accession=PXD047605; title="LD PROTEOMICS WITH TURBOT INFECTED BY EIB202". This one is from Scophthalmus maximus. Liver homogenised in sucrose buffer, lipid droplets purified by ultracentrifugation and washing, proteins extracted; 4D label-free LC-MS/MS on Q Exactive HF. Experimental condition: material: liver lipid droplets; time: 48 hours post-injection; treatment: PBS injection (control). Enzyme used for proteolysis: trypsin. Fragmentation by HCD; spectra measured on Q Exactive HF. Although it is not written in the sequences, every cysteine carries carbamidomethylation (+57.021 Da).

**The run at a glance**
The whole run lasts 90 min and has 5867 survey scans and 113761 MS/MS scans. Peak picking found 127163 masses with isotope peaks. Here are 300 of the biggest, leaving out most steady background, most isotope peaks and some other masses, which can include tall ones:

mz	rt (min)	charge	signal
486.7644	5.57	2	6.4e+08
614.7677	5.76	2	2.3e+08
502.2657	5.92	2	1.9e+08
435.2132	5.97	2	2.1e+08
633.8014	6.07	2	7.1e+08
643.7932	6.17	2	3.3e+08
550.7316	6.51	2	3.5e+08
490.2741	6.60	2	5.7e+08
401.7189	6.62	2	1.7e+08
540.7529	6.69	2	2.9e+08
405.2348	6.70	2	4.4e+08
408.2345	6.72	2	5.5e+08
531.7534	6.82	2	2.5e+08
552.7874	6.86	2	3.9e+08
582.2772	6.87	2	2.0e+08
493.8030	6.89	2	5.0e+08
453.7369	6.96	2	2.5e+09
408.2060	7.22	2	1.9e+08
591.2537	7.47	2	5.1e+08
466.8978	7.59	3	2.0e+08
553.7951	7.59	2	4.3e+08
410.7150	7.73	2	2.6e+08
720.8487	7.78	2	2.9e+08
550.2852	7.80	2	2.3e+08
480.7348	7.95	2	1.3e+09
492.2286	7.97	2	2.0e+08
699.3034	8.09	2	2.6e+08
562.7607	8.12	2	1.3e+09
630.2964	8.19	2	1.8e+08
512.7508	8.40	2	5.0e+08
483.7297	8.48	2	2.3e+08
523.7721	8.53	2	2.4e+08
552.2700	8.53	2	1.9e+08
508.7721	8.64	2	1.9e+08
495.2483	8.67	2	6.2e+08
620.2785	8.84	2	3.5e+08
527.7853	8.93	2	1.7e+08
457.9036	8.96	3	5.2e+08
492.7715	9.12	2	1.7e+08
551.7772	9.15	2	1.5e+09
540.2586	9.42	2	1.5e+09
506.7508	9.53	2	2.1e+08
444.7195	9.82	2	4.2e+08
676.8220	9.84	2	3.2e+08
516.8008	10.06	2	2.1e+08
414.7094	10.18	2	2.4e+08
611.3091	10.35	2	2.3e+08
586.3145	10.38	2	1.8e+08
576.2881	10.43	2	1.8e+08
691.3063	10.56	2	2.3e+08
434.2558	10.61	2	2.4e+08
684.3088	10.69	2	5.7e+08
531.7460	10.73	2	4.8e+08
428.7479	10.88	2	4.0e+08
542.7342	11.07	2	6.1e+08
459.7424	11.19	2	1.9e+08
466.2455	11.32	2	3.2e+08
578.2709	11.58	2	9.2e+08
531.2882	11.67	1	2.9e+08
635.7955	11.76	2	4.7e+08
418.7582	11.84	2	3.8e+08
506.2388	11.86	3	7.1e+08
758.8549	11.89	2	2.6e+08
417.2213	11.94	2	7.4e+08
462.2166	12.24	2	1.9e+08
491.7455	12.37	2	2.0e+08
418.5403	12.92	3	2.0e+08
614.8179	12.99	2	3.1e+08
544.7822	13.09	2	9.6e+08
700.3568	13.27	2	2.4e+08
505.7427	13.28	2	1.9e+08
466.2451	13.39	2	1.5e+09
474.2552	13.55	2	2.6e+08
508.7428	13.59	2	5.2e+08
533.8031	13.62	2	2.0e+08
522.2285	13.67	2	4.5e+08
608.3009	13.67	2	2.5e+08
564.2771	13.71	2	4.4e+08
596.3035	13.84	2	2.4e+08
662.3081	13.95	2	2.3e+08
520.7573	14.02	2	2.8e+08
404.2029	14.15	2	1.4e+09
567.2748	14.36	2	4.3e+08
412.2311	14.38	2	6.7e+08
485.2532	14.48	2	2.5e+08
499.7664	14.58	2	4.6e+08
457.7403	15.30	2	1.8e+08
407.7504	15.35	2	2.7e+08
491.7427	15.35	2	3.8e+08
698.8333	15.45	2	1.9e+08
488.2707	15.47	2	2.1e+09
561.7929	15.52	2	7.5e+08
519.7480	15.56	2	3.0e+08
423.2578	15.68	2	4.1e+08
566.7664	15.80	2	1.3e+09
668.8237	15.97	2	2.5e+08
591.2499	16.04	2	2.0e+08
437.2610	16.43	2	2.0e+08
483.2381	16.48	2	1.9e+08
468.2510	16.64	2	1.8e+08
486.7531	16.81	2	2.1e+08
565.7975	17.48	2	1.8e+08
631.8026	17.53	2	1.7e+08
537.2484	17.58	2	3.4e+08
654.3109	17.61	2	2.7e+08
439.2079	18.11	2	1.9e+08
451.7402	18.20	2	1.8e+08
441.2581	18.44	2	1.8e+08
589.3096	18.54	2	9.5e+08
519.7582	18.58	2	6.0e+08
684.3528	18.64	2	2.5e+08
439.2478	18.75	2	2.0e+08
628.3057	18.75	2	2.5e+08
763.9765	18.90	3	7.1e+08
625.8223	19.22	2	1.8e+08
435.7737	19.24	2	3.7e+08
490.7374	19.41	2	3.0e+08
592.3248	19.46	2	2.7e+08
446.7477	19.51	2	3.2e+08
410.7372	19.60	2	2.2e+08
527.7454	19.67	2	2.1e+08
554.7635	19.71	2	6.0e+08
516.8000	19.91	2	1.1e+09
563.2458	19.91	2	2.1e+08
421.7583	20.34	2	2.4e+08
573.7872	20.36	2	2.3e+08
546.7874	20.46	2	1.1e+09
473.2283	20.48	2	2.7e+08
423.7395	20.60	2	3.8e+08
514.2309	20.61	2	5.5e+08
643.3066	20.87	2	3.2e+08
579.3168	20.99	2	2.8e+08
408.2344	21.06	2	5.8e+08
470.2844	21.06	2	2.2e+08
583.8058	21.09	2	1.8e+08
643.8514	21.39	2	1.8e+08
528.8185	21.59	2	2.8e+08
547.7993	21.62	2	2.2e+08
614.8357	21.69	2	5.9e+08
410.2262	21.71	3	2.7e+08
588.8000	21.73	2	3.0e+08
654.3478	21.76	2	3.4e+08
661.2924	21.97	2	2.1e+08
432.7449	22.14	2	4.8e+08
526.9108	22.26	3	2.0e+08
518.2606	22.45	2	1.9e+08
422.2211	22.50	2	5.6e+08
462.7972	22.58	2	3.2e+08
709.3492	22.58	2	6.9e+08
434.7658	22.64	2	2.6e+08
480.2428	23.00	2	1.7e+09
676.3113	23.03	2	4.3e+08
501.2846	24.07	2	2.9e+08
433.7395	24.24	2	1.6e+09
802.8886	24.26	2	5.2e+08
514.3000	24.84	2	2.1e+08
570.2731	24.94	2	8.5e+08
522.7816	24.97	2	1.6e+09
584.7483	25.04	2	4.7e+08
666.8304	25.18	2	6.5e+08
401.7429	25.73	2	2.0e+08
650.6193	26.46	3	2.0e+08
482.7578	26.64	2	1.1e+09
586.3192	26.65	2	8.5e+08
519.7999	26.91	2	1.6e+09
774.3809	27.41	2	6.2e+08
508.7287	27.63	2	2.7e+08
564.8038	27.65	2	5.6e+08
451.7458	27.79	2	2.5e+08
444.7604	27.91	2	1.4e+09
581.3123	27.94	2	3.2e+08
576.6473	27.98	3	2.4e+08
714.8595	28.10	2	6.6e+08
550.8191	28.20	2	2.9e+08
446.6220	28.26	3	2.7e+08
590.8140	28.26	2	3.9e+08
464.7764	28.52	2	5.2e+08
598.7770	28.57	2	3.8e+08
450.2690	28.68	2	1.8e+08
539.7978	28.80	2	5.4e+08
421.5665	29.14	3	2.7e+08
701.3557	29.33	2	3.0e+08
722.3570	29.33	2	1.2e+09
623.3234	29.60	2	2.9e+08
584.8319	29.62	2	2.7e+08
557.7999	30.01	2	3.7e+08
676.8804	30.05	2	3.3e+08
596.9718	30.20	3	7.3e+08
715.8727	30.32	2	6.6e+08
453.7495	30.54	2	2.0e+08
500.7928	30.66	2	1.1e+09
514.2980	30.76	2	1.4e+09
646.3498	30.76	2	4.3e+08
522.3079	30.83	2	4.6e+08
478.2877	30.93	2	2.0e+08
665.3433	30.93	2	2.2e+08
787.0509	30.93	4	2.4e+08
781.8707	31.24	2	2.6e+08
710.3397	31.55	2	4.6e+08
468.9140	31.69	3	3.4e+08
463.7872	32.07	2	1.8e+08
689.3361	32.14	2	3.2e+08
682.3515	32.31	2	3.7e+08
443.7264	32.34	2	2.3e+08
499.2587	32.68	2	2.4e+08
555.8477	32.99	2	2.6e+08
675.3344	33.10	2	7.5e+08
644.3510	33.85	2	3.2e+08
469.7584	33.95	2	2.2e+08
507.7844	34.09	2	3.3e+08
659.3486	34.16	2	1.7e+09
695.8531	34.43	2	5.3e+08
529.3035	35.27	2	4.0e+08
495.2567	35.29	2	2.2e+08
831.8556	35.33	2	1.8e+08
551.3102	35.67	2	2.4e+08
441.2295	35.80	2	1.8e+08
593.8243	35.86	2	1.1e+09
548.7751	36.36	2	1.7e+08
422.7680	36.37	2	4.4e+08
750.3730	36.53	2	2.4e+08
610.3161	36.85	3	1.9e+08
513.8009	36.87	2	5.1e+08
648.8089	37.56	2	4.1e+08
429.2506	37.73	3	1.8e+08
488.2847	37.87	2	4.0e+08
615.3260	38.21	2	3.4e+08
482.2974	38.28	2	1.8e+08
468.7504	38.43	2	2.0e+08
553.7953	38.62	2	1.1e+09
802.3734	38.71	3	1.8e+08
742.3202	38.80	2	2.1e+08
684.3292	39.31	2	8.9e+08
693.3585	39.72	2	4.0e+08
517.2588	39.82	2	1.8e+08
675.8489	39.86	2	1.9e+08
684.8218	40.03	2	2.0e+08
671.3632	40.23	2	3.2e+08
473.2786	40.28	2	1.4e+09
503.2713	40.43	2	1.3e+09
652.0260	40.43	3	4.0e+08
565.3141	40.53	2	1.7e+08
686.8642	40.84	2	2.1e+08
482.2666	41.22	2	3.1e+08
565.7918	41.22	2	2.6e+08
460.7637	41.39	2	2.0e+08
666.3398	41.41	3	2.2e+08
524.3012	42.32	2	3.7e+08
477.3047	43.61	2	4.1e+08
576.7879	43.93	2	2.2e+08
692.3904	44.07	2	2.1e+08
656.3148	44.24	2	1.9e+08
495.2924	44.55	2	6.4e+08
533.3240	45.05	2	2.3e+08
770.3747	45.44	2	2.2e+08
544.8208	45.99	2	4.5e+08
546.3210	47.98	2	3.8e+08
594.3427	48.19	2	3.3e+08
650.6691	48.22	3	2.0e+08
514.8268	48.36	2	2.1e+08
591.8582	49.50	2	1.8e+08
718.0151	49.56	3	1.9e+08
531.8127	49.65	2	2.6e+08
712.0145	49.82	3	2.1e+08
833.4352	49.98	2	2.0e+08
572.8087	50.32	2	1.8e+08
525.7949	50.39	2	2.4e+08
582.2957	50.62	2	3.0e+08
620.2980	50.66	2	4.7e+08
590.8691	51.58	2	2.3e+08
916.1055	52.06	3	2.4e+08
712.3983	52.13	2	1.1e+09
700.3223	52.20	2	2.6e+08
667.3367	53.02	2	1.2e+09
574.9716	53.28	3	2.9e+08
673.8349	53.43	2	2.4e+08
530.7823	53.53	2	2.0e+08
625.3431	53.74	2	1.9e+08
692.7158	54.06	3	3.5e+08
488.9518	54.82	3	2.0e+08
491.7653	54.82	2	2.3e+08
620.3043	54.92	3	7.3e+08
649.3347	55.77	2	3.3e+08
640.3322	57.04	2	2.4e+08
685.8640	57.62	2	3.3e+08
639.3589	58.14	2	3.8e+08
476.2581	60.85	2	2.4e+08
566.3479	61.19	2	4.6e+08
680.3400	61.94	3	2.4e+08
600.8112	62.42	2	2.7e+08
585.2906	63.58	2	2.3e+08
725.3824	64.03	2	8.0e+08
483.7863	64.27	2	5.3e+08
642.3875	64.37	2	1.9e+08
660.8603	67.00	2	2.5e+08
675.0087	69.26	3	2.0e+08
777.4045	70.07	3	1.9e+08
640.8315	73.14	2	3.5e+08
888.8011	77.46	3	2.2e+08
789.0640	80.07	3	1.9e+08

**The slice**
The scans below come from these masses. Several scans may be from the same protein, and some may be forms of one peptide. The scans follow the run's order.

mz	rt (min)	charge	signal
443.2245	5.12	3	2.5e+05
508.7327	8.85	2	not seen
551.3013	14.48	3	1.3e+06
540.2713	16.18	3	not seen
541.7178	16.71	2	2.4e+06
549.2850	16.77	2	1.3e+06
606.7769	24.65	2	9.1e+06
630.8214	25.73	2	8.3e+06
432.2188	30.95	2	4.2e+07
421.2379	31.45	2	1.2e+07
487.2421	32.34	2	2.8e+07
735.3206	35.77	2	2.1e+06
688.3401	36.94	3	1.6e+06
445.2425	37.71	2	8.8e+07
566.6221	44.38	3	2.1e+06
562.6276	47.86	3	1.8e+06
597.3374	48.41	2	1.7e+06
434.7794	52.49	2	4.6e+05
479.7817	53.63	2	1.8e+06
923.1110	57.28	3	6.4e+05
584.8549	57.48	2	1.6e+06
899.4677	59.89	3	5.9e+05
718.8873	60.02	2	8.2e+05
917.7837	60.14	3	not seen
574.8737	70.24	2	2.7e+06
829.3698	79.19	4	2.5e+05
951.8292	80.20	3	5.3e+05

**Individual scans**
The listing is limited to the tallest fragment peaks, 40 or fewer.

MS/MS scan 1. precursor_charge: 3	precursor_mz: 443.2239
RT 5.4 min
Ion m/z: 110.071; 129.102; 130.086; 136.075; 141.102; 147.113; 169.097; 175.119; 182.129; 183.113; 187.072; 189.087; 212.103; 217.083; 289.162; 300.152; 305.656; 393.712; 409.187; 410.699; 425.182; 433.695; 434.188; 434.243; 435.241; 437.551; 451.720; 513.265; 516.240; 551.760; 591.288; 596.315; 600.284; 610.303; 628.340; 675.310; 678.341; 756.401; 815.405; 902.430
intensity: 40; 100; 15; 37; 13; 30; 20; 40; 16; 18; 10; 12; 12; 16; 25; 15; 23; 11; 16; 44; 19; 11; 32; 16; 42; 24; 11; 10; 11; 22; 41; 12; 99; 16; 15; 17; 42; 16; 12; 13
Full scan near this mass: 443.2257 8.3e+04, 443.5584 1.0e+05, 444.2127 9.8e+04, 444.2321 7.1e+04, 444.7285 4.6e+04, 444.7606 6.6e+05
Possible sequences:
- KPAESHSSLSER - 0.99
Labelled peaks:
ion	m/z
Imm-H	110.071
y1	175.119
p-NH3 3+	437.551
y8 2+	451.720
b5	513.265
y9 2+	516.240
y10 2+	551.760
y11 2+	600.284
y6	678.341
y7	815.405
y8	902.430

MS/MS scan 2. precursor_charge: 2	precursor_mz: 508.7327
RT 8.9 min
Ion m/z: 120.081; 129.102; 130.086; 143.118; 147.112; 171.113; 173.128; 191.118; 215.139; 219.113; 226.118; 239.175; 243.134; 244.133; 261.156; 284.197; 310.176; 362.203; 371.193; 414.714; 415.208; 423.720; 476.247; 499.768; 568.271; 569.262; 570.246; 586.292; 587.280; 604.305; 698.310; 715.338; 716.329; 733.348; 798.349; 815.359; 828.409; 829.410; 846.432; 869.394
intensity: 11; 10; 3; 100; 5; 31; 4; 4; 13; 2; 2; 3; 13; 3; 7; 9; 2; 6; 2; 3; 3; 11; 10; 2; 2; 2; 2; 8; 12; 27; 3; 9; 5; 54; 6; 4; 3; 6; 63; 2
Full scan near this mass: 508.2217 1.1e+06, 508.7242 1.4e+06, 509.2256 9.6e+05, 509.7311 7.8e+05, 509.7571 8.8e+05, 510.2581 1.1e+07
Possible sequences:
- FATEEEYK - 0.90
Labelled peaks:
ion	m/z
Imm-F	120.081
y1-H2O	129.102
y1-NH3	130.086
y1	147.112
a2	191.118
b2	219.113
y2	310.176
y4	568.271
y6	798.349
y7	869.394
Probably mixed in: GILEQNTNK [z=2] - b2 171.113, y2 261.156, b3 284.197, y3 362.203, y4 476.247, y5 604.305, y6 733.348, y7 846.432

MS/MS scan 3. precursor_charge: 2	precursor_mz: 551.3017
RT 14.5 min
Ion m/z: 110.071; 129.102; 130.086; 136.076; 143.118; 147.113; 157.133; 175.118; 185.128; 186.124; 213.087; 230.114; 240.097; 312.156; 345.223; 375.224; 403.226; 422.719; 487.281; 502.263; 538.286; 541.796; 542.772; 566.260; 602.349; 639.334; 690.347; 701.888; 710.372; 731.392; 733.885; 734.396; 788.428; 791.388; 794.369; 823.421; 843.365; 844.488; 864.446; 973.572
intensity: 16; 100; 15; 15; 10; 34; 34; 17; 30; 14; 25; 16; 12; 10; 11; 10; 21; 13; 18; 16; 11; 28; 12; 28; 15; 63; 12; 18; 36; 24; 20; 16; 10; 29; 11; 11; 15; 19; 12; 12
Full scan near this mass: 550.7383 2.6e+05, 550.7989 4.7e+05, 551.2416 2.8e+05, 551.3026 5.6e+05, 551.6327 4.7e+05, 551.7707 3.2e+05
Possible sequences:
- QQIEAAEAIK picked at isotope +1 - 0.90
Labelled peaks:
ion	m/z
y1-H2O	129.102
y1-NH3	130.086
y1	147.113
b2-NH3	240.097
p-H2O 2+	541.796
y6	602.349
y7	731.392
y8	844.488

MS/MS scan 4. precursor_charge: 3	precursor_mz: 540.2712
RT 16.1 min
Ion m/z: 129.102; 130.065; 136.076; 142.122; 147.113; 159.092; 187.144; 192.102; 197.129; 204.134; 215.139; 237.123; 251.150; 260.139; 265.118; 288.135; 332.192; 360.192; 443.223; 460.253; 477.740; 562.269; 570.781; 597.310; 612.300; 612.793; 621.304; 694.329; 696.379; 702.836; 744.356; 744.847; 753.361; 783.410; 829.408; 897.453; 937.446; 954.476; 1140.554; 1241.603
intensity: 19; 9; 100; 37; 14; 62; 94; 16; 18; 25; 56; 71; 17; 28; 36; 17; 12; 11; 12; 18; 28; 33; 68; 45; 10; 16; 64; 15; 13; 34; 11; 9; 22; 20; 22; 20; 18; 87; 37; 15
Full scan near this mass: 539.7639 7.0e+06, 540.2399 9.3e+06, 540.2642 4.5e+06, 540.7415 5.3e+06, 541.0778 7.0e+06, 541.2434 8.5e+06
Possible sequences:
- ITYTWGNSVHQQGK - 0.99
Labelled peaks:
ion	m/z
y1-H2O	129.102
Imm-Y	136.076
y1	147.113
Imm-W	159.092
a2	187.144
b2-H2O	197.129
y2	204.134
b2	215.139
int(TY-CO)	237.123
int(TW-CO)	260.139
int(TY)	265.118
int(TW)	288.135
y3	332.192
b3-H2O	360.192
y4-NH3	443.223
y4	460.253
y9 2+	477.740
y10-NH3 2+	562.269
y10 2+	570.781
y5	597.310
y11-H2O 2+	612.300
y11-NH3 2+	612.793
y11 2+	621.304
y12-NH3 2+	694.329
y6	696.379
y12 2+	702.836
y13-H2O 2+	744.356
y13-NH3 2+	744.847
y13 2+	753.361
y7	783.410
y8	897.453
y9-NH3	937.446
y9	954.476
y10	1140.554
y11	1241.603

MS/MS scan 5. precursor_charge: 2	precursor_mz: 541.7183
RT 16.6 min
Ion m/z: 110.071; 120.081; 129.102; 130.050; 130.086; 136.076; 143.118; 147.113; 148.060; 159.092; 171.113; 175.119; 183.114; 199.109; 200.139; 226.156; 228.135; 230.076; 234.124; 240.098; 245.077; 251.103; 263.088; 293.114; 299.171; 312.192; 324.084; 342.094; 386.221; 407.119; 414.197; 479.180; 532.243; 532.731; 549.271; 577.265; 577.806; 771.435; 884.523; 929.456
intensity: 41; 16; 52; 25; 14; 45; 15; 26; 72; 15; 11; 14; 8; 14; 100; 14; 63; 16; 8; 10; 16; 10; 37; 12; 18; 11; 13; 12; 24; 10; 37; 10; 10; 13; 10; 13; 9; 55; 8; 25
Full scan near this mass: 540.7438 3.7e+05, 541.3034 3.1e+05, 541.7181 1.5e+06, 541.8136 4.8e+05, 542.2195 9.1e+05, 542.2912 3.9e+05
Possible sequences:
- NLADYENDE - 0.99
Labelled peaks:
ion	m/z
y1-H2O	130.050
Imm-Y	136.076
y1	148.060
a2	200.139
b2	228.135
int(ND)	230.076
y2-H2O	245.077
y2	263.088
int(YE)	293.114
b3	299.171
b4	414.197
int(ADYE)	479.180
a5	549.271
b5	577.265

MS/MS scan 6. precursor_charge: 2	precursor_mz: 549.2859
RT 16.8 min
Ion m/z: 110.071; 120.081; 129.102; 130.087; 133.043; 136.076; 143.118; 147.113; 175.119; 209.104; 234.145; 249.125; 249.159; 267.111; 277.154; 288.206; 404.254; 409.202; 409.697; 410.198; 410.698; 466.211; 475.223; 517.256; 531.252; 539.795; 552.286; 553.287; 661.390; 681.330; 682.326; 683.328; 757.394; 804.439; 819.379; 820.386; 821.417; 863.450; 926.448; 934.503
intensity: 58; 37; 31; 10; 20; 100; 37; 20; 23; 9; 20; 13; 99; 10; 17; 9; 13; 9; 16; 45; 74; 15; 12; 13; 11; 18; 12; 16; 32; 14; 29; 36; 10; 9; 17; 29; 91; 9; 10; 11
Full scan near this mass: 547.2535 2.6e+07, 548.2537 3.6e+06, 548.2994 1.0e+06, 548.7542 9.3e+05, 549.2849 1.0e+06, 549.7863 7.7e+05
Possible sequences:
- YLCSAVAVSK - 0.99
Labelled peaks:
ion	m/z
y1-H2O	129.102
y1-NH3	130.087
Imm-C(cam)	133.043
Imm-Y	136.076
y1	147.113
y2	234.145
a2	249.159
b2	277.154
y4	404.254
y7	661.390
y8	821.417
y9	934.503

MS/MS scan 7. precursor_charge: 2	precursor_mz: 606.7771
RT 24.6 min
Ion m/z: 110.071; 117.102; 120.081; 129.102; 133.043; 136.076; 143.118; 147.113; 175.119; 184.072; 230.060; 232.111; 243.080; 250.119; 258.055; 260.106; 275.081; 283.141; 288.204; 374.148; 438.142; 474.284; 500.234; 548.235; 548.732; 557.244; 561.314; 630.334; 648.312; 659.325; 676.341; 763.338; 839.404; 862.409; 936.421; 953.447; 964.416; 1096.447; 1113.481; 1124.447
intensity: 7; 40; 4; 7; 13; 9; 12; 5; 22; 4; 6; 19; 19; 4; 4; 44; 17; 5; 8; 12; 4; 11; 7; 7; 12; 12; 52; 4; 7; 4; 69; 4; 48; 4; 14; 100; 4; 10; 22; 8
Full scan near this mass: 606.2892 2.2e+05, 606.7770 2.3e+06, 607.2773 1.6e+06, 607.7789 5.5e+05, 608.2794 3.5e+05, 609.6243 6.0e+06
Possible sequences: unassigned

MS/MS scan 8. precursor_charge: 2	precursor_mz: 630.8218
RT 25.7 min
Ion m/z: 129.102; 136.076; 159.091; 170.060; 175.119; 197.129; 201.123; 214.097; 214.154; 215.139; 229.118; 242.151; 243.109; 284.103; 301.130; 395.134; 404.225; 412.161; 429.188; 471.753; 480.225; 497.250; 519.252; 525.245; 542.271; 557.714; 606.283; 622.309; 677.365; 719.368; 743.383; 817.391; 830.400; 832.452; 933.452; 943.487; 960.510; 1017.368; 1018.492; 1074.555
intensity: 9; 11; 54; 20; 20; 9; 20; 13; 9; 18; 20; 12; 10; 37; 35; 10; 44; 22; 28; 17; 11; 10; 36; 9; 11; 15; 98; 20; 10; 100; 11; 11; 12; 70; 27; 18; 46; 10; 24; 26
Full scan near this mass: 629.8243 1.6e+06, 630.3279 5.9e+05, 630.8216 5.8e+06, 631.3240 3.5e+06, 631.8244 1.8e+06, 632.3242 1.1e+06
Possible sequences:
- DLVSADESPSLK - 0.60
Labelled peaks:
ion	m/z
y1-H2O	129.102
a2	201.123
b2	229.118
p-NH3 2+	622.309
y9	933.452

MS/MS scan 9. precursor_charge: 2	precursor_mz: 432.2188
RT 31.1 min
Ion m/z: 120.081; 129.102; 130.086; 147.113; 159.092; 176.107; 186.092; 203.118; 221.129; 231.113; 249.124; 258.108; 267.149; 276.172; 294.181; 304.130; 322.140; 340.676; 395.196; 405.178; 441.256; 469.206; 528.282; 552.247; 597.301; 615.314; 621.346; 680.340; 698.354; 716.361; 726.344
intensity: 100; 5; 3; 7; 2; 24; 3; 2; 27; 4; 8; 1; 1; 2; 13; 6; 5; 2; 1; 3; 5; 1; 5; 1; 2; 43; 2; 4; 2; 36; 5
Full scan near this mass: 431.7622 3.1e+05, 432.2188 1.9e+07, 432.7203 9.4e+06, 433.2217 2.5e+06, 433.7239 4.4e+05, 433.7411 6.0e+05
Possible sequences:
- FTSSFFK - 0.99
Labelled peaks:
ion	m/z
Imm-F	120.081
y1-H2O	129.102
y1-NH3	130.086
y1	147.113
a2	221.129
b2-H2O	231.113
b2	249.124
y2-H2O	276.172
y2	294.181
int(SSF-H2O)	304.130
int(SSF)	322.140
b4-H2O	405.178
int(SSFF)	469.206
y4	528.282
b5-H2O	552.247
y5-H2O	597.301
y5	615.314
y6-H2O	698.354
y6	716.361

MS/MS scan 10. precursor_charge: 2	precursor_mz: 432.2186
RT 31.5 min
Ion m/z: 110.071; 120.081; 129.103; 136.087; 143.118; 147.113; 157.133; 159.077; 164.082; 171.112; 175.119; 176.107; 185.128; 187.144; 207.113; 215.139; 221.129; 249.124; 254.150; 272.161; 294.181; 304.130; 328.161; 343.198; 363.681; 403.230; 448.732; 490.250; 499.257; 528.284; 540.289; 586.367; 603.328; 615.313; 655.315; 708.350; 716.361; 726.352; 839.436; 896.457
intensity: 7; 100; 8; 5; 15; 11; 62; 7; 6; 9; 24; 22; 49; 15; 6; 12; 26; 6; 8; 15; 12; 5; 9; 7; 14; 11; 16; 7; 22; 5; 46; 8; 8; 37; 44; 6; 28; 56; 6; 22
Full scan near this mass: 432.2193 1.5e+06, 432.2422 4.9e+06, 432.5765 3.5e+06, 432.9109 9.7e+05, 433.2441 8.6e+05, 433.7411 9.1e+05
The same precursor as scan 9 and at about the same time. Shared peaks include scan 9's b2, y1, y2, y4, y5 and y6.
Possible sequences:
- FTSSFFK - 0.95
Labelled peaks:
ion	m/z
Imm-F	120.081
y1-H2O	129.103
y1	147.113
a2	221.129
b2	249.124
y2	294.181
y4	528.284
y5	615.313
y6	716.361

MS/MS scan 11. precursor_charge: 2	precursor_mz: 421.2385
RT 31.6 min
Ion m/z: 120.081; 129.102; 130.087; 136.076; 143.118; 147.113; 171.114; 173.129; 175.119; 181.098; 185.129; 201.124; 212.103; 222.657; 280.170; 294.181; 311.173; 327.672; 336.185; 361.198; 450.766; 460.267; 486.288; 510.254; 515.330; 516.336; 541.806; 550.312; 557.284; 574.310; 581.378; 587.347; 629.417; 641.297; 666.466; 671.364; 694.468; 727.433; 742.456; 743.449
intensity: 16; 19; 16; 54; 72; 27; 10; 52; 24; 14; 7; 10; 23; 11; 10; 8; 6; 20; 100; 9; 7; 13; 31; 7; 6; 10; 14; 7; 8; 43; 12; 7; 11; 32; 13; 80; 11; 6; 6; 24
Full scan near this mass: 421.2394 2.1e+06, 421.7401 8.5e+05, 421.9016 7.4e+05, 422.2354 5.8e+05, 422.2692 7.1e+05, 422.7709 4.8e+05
Possible sequences:
- GIPNVWR - 0.98
Labelled peaks:
ion	m/z
a2	143.118
b2	171.114
y1	175.119
int(PN)	212.103
int(PNV)	311.173
y5-NH3 2+	327.672
y5 2+	336.185
y2	361.198
y3	460.267
y4-NH3	557.284
y4	574.310
y5	671.364

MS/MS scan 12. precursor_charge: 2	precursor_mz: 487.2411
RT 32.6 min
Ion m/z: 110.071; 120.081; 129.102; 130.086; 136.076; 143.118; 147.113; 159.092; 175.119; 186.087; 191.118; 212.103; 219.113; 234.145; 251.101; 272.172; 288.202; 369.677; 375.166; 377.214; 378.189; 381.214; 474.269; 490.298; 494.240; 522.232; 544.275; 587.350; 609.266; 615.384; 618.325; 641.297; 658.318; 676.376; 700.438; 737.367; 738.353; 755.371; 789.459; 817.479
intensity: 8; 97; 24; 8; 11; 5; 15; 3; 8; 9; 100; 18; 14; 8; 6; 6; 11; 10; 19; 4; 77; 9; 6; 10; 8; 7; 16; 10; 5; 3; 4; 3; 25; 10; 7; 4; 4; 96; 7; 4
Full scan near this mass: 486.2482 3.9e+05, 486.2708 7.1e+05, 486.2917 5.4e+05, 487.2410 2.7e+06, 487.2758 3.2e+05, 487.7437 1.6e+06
Possible sequences:
- AFPNYFSK - 0.99
Labelled peaks:
ion	m/z
Imm-F	120.081
y1-H2O	129.102
y1-NH3	130.086
Imm-Y	136.076
y1	147.113
a2	191.118
int(PN)	212.103
b2	219.113
y2	234.145
y6-NH3 2+	369.677
int(PNY)	375.166
y6 2+	378.189
y3	381.214
int(FPNY)	522.232
y4	544.275
int(PNYFS)	609.266
y5-NH3	641.297
y5	658.318
y6-H2O	737.367
y6-NH3	738.353
y6	755.371

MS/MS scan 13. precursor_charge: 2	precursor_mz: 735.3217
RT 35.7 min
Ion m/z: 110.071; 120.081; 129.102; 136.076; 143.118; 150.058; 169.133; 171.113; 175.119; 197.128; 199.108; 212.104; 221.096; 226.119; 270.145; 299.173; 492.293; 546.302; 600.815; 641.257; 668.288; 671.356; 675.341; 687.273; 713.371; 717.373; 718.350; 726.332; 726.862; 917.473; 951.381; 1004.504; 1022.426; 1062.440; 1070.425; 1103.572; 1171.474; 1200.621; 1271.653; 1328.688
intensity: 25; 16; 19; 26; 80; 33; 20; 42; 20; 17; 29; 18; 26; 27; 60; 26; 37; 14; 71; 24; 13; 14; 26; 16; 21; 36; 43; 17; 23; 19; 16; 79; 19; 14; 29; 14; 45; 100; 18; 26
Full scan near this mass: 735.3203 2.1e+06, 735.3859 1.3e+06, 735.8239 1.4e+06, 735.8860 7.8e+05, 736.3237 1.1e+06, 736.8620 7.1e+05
Possible sequences: no peptide assigned

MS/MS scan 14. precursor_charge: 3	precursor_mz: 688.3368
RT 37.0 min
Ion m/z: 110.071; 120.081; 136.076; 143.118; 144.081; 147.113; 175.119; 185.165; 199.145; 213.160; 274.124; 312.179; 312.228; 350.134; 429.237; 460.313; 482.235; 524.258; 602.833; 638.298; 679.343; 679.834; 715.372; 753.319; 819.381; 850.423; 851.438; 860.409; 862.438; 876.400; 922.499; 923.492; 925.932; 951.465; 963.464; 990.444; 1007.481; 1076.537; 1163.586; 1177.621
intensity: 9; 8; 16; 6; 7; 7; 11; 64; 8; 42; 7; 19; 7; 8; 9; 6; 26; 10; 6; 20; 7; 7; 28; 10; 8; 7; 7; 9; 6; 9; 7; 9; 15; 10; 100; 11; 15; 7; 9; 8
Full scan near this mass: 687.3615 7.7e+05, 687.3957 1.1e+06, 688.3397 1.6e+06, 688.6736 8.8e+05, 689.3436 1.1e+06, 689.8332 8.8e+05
Possible sequences:
- LVVDGTAEDSIPLDNPDHR - 0.99
Labelled peaks:
ion	m/z
Imm-H	110.071
y1	175.119
a2	185.165
int(VV)	199.145
b2	213.160
y2	312.179
b3	312.228
y8 2+	482.235
y4	524.258
y5	638.298
y6	753.319
y16 2+	876.400
y17 2+	925.932
y8	963.464
y9	1076.537
y10	1163.586

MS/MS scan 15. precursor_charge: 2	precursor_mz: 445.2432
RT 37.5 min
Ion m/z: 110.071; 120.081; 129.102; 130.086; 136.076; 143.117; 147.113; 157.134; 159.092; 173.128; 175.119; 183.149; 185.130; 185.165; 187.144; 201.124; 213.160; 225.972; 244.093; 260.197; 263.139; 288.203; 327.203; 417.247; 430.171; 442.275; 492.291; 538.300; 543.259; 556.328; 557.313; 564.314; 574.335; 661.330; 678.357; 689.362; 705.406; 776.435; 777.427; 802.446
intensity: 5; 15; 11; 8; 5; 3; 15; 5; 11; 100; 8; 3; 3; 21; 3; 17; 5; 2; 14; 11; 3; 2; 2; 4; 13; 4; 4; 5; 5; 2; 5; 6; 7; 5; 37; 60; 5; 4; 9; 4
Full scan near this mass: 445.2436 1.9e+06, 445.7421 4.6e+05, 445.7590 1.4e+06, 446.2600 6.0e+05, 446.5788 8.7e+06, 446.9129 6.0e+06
Possible sequences:
- SLDQWLK - 0.98
Labelled peaks:
ion	m/z
y1-H2O	129.102
y1-NH3	130.086
y1	147.113
Imm-W	159.092
a2	173.128
b2	201.124
int(DQ)	244.093
y2	260.197
int(DQW)	430.171
int(LDQW)	543.259
y4-H2O	556.328
y4-NH3	557.313
y4	574.335
y5	689.362
y6	802.446

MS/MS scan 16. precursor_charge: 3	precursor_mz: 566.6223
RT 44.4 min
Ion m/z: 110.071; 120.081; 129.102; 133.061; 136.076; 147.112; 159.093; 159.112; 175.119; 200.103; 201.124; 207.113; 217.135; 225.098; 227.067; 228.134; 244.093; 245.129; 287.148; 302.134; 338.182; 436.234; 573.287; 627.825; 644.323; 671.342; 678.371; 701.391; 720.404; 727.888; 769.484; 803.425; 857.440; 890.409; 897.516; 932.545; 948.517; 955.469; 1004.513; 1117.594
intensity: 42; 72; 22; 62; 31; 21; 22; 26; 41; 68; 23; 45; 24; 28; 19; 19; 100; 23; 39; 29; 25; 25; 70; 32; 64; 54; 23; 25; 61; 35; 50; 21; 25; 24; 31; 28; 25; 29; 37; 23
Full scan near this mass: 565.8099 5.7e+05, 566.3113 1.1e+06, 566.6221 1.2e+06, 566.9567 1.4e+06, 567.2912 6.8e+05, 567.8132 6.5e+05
Possible sequences:
- DQISHLFNVAHNFR - 0.99
Labelled peaks:
ion	m/z
Imm-H	110.071
Imm-F	120.081
y1	175.119
int(IS)	201.124
int(SH)	225.098
b2-NH3	227.067
b2	244.093
y4 2+	287.148
int(ISH)	338.182
y3	436.234
y4	573.287
y10 2+	627.825
y5	644.323
y11 2+	671.342
y12 2+	727.888
y7	857.440
b8	955.469
y8	1004.513
y9	1117.594

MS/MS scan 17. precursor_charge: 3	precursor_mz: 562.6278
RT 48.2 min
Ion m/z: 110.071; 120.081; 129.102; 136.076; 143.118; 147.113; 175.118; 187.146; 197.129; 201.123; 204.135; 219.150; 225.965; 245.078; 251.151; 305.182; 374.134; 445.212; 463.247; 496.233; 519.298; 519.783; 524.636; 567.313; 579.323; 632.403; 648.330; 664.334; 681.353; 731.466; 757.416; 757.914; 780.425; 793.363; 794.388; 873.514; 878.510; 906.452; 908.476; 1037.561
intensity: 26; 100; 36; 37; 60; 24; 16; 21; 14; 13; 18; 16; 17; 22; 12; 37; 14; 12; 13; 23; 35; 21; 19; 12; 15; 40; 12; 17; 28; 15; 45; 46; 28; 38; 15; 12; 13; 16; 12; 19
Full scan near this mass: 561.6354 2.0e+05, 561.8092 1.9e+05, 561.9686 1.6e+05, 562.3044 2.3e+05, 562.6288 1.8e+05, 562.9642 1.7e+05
Possible sequences:
- NLHMPAEIVNYVASK - 0.99
Labelled peaks:
ion	m/z
Imm-H	110.071
y1-H2O	129.102
Imm-Y	136.076
y1	147.113
y3	305.182
b8-NH3 2+	445.212
b4	496.233
y5	567.313
y6	681.353
y7	780.425
b7	793.363
b8	906.452

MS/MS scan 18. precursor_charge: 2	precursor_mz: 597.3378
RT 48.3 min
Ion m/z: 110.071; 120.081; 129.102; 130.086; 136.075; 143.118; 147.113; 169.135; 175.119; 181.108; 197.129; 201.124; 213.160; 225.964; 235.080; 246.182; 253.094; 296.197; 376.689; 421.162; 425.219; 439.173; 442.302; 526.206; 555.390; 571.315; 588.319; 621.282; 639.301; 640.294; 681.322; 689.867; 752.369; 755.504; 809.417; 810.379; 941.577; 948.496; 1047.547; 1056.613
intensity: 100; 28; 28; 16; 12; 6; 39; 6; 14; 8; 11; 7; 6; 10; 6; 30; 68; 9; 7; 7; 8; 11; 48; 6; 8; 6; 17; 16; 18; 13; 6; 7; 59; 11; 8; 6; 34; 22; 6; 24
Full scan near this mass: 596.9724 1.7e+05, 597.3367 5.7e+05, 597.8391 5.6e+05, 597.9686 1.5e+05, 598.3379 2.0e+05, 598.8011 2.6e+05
Possible sequences:
- HDWSILPVVK - 0.99
Labelled peaks:
ion	m/z
Imm-H	110.071
y1-H2O	129.102
y1-NH3	130.086
y1	147.113
int(PV-CO)	169.135
int(PV)	197.129
int(SI)	201.124
b2-H2O	235.080
y2	246.182
b2	253.094
int(PVV)	296.197
b6 2+	376.689
b3-H2O	421.162
b7 2+	425.219
b3	439.173
y4	442.302
b4	526.206
y5	555.390
b5-H2O	621.282
b5	639.301
b6	752.369
y7	755.504
y8	941.577
b8	948.496
b9	1047.547
y9	1056.613

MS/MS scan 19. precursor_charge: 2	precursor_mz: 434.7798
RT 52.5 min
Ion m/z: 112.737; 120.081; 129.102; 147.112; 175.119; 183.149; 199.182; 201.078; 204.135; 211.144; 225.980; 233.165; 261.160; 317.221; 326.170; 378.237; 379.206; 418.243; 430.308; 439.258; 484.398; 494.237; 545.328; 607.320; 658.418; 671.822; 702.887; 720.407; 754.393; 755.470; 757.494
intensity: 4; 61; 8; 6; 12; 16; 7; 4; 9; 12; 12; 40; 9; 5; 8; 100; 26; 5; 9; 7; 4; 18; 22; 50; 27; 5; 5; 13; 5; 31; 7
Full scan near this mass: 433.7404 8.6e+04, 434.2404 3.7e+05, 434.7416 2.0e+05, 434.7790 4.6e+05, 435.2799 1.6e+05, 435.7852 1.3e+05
Possible sequences:
- LPLDLLGK - 0.99
Labelled peaks:
ion	m/z
y1-H2O	129.102
y1	147.112
a2	183.149
y2	204.135
b2	211.144
y3	317.221
int(PLD)	326.170
y7 2+	378.237
y4	430.308
b4	439.258
y5	545.328
y6	658.418
y7	755.470

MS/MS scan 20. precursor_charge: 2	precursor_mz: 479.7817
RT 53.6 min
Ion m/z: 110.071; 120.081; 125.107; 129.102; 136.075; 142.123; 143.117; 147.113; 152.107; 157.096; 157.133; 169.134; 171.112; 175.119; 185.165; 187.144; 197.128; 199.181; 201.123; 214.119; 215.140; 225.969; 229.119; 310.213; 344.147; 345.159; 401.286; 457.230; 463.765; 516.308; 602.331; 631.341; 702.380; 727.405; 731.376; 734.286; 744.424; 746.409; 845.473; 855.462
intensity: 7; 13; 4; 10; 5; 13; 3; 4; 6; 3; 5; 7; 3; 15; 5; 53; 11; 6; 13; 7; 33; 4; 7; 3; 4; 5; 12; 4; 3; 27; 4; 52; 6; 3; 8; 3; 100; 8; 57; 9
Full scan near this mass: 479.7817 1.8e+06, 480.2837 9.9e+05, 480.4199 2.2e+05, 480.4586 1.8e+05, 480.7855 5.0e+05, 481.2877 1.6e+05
Possible sequences:
- LTLDDIIR - 0.99
Labelled peaks:
ion	m/z
y1	175.119
a2	187.144
b2-H2O	197.128
int(LD-CO)	201.123
b2	215.140
int(LD)	229.119
b3-H2O	310.213
int(LDD)	344.147
y3	401.286
int(LDDI)	457.230
y4	516.308
y5	631.341
y6-NH3	727.405
y6	744.424
y7	845.473

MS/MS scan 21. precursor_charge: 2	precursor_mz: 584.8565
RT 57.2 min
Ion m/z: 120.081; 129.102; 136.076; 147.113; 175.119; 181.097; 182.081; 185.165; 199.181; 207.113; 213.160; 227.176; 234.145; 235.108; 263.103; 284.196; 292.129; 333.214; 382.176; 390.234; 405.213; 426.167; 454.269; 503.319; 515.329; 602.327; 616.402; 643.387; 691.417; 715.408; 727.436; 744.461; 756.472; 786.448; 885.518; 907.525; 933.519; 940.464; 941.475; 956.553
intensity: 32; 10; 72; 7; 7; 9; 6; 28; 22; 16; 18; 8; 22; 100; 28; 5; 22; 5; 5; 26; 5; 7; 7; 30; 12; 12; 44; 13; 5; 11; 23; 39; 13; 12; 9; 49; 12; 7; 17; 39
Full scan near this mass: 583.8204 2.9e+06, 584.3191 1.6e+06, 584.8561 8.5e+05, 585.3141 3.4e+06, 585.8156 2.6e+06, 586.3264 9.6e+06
Possible sequences:
- LVAELQGLLGR - 0.99
Labelled peaks:
ion	m/z
y1	175.119
a2	185.165
b2	213.160
b3	284.196
y5	515.329
y6	643.387
y7	756.472
y8	885.518
y9	956.553
Probably mixed in: DFYQILGVSK [z=2] - y1 147.113, y2 234.145, b2 263.103, y3 333.214, y4 390.234, b3 426.167, y5 503.319, y6 616.402, y7 744.461, y8 907.525

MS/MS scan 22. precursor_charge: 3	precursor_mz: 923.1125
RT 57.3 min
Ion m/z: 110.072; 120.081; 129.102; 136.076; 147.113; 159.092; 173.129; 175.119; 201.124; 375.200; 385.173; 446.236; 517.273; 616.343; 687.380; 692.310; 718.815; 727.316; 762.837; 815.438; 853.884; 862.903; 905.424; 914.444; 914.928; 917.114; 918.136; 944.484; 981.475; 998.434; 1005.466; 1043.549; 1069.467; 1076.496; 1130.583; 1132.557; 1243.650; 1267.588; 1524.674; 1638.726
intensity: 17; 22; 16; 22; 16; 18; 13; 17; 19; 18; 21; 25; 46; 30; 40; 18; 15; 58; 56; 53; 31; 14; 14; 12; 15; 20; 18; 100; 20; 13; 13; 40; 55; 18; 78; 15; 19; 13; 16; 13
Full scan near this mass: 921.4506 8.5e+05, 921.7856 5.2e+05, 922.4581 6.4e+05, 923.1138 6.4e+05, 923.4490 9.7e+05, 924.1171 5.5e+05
Possible sequences:
- M(ox)EEINEHVAPSEAALSVEQAVAAAER - 0.99
Labelled peaks:
ion	m/z
Imm-H	110.072
int(LS-CO)	173.129
y1	175.119
int(LS)	201.124
y3	375.200
int(APSE)	385.173
y4	446.236
y5	517.273
y6	616.343
y7	687.380
b13-NH3 2+	718.815
b13 2+	727.316
b14 2+	762.837
y8	815.438
b16-H2O 2+	853.884
b16 2+	862.903
p-H2O 3+	917.114
y9	944.484
b8	998.434
b9-CH4SO	1005.466
y10	1043.549
b9	1069.467
b20 2+	1076.496
y11	1130.583
y12	1243.650
b14	1524.674

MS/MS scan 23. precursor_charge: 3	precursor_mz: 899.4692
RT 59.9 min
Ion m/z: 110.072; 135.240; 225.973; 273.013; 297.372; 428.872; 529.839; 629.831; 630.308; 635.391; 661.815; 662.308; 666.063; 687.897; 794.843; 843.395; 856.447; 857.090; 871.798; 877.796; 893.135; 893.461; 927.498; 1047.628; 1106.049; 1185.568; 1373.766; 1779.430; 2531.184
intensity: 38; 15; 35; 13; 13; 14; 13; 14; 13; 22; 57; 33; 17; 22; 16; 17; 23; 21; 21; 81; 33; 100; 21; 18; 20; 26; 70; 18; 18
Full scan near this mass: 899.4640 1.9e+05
Possible sequences:
- KPM(ox)INAGDGVGEHPTQALLDVFTIR picked at isotope +1 - 0.55
Labelled peaks:
ion	m/z
Imm-H	110.072
y5	635.391
b13 2+	661.815
b8	843.395
p-H2O 3+	893.135
p-NH3 3+	893.461
y9	1047.628
b12	1185.568
y12	1373.766

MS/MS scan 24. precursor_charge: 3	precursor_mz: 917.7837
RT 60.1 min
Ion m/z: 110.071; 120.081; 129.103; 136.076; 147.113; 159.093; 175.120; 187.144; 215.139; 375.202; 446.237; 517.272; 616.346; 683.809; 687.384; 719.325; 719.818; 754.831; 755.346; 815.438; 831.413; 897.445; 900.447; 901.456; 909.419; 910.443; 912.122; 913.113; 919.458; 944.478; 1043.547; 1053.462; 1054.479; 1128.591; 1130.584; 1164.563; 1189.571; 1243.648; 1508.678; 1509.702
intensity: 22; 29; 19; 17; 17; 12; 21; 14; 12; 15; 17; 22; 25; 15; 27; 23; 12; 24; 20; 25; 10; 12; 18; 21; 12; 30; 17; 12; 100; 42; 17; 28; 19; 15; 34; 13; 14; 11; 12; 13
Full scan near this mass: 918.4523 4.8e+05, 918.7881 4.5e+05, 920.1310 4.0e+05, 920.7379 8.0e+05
Compared with scan 22, the neutral mass is about 15.99 Da lighter. Recurring here: that scan's y5, y6, y7, y8, y9, y10, y11 and y12. Shifted by that mass, divided by the ion's charge: that scan's b9 to 1053.462, b13 2+ to 719.325, b14 to 1508.678, b14 2+ to 754.831.
Possible sequences:
- MEEINEHVAPSEAALSVEQAVAAAER - 0.99
Labelled peaks:
ion	m/z
Imm-H	110.071
y1	175.120
y3	375.202
y4	446.237
y5	517.272
y6	616.346
b12 2+	683.809
y7	687.384
b13 2+	719.325
b14 2+	754.831
y8	815.438
p-NH3 3+	912.122
y9	944.478
y10	1043.547
b9	1053.462
y11	1130.584
y12	1243.648
b14	1508.678

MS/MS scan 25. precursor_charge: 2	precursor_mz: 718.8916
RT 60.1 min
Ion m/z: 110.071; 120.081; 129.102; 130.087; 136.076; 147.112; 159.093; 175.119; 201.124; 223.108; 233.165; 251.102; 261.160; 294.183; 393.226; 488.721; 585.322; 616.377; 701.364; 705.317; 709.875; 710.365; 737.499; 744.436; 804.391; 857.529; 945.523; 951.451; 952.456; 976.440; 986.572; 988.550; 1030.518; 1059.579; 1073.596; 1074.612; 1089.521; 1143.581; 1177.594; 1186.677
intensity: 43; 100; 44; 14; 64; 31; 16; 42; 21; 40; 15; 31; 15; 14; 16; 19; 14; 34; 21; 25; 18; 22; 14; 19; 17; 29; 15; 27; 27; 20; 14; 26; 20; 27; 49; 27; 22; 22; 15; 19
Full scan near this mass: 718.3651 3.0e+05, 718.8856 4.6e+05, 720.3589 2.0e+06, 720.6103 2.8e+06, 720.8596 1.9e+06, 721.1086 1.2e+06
Possible sequences:
- SYLSELQNITLR - 0.99
Labelled peaks:
ion	m/z
Imm-Y	136.076
y1	175.119
int(LS)	201.124
a2	223.108
b2	251.102
y5	616.377
y6	744.436
b9-H2O	1030.518
y9	1073.596
y10	1186.677

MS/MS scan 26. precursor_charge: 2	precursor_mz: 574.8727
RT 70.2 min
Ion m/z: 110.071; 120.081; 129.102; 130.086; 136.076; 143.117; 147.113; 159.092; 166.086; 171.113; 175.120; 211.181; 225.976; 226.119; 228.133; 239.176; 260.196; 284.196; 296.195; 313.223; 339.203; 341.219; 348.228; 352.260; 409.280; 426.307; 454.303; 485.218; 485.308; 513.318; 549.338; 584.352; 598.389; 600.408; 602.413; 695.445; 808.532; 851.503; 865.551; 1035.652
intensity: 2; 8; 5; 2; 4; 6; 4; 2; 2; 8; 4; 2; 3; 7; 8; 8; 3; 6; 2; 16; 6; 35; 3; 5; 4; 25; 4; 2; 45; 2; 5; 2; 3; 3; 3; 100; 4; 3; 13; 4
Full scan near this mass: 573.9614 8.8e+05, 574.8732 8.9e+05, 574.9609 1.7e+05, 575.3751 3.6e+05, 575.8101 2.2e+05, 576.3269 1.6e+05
Possible sequences:
- LGLGIPLPQLK - 0.99
Labelled peaks:
ion	m/z
y1-H2O	129.102
y1-NH3	130.086
a2	143.117
y1	147.113
b2	171.113
int(PQ)	226.119
int(GLG)	228.133
y2	260.196
b3	284.196
a4	313.223
int(LPQ)	339.203
b4	341.219
y6 2+	348.228
a5	426.307
b5	454.303
y4	485.308
int(PLPQL)	549.338
y5	598.389
y6	695.445
y7	808.532
y8	865.551
y10	1035.652

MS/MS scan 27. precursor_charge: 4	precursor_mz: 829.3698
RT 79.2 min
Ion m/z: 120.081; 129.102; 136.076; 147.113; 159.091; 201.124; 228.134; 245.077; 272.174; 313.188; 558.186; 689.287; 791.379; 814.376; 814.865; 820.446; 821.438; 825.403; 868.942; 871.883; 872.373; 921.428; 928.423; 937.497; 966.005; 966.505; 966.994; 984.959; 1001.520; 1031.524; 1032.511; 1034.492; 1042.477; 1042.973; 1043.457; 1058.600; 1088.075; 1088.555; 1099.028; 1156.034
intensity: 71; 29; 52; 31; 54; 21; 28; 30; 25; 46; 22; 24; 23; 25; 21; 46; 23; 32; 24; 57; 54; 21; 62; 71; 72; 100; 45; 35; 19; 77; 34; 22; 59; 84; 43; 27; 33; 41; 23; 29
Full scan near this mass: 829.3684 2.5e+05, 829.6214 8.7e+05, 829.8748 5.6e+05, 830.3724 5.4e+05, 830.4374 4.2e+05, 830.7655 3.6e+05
Possible sequences:
- EDMEALWENLDIIDCFATDHAPHSVEEK - 0.90
Labelled peaks:
ion	m/z
Imm-F	120.081
y1-H2O	129.102
y1	147.113
Imm-W	159.091
b2	245.077
b5-H2O	558.186
b6	689.287
y14 2+	814.376
y7	825.403
y15 2+	871.883
y16 2+	928.423
y17 2+	984.959
y18 2+	1042.477
y18 2+ M+1	1042.973
y19 2+	1099.028
y20 2+	1156.034

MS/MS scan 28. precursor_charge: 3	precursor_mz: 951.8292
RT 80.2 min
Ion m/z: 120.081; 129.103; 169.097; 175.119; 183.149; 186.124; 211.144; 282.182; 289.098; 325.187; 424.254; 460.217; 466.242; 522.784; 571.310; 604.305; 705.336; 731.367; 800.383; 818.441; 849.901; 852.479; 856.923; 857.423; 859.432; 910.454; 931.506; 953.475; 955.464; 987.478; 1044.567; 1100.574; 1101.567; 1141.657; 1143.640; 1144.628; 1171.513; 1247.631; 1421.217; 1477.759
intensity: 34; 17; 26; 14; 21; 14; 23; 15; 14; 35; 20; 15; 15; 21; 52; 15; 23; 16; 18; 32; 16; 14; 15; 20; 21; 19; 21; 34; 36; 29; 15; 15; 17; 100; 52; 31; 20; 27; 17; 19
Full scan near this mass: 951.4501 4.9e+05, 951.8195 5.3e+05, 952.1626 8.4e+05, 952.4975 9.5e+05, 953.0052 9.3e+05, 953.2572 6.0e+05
Possible sequences:
- SSERPPPGFPGLETM(ox)LPLLLTAVSDGR - 0.90
Labelled peaks:
ion	m/z
Imm-F	120.081
y1	175.119
b4	460.217
y6	604.305
b15 2+	800.383
y8	818.441
b16 2+	856.923
b16 2+ M+1	857.423
y9	931.506
b18-NH3 2+	953.475
b9	955.464
y21 2+	1100.574
y11	1141.657

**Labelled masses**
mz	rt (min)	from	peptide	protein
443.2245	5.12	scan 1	KPAESHSSLSER	Putative microtubule-actin cross-linking factor 1 (A0A2U9CX71)
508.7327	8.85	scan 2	FATEEEYK	Multifunctional protein CAD (A0A2U9D0S4)
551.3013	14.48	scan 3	QQIEAAEAIK picked at isotope +1	Putative microtubule-actin cross-linking factor 1 (A0A2U9CX71)
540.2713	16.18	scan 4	ITYTWGNSVHQQGK	uqcrq
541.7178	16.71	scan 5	NLADYENDE	uqcrq
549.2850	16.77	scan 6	YLCSAVAVSK	Multifunctional protein CAD (A0A2U9D0S4)
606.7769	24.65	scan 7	unknown	-
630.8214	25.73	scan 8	DLVSADESPSLK (uncertain)	Putative microtubule-actin cross-linking factor 1 (A0A2U9CX71), if the peptide is right
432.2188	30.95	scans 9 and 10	FTSSFFK	uqcrq
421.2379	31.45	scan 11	GIPNVWR	uqcrq
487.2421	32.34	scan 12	AFPNYFSK	uqcrq
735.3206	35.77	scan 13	unknown	-
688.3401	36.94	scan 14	LVVDGTAEDSIPLDNPDHR	Multifunctional protein CAD (A0A2U9D0S4)
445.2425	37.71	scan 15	SLDQWLK	Multifunctional protein CAD (A0A2U9D0S4)
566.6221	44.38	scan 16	DQISHLFNVAHNFR	Multifunctional protein CAD (A0A2U9D0S4)
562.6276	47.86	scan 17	NLHMPAEIVNYVASK	Multifunctional protein CAD (A0A2U9D0S4)
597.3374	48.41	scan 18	HDWSILPVVK	Multifunctional protein CAD (A0A2U9D0S4)
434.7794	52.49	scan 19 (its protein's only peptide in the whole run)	LPLDLLGK	Epidermal growth factor receptor pathway substrate 15 like 1 (A0A8D3E1M2) (rests on one peptide)
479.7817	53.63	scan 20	LTLDDIIR	Multifunctional protein CAD (A0A2U9D0S4)
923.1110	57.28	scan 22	M(ox)EEINEHVAPSEAALSVEQAVAAAER	Multifunctional protein CAD (A0A2U9D0S4)
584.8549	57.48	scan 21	LVAELQGLLGR	Putative microtubule-actin cross-linking factor 1 (A0A2U9CX71)
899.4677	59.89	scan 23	KPM(ox)INAGDGVGEHPTQALLDVFTIR picked at isotope +1 (uncertain)	Multifunctional protein CAD (A0A2U9D0S4), if the peptide is right
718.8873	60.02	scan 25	SYLSELQNITLR	Putative microtubule-actin cross-linking factor 1 (A0A2U9CX71)
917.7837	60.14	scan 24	MEEINEHVAPSEAALSVEQAVAAAER	Multifunctional protein CAD (A0A2U9D0S4)
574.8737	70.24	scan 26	LGLGIPLPQLK	Multifunctional protein CAD (A0A2U9D0S4)
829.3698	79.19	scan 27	EDMEALWENLDIIDCFATDHAPHSVEEK	Multifunctional protein CAD (A0A2U9D0S4)
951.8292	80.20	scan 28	SSERPPPGFPGLETM(ox)LPLLLTAVSDGR	Multifunctional protein CAD (A0A2U9D0S4)

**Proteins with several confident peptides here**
- Scans 1, 3, 21 and 25: 4 peptides of Putative microtubule-actin cross-linking factor 1 (SMAX5B_015708, A0A2U9CX71). These scans cover residues 1055-1066, 5452-5462, 6352-6361 and 7151-7162 of its 7579 residues. Scan 8 may belong here too.
- Scans 2, 6, 14, 15, 16, 17, 18, 20, 22, 24, 26, 27 and 28: 12 peptides of Multifunctional protein CAD (SMAX5B_000177, A0A2U9D0S4). These scans cover residues 109-115, 144-162, 526-551, 713-723, 899-908, 1117-1126, 1678-1740, 1950-1963, 2123-2137 and 2167-2174 of its 2239 residues. Scan 23 may belong here too.
- Scans 4, 5, 9, 10, 11 and 12: 5 peptides of Cytochrome b-c1 complex subunit 8 (uqcrq, A0A8D2ZUH5). These scans cover residues 26-40, 42-48, 58-71 and 74-82 of its 82 residues.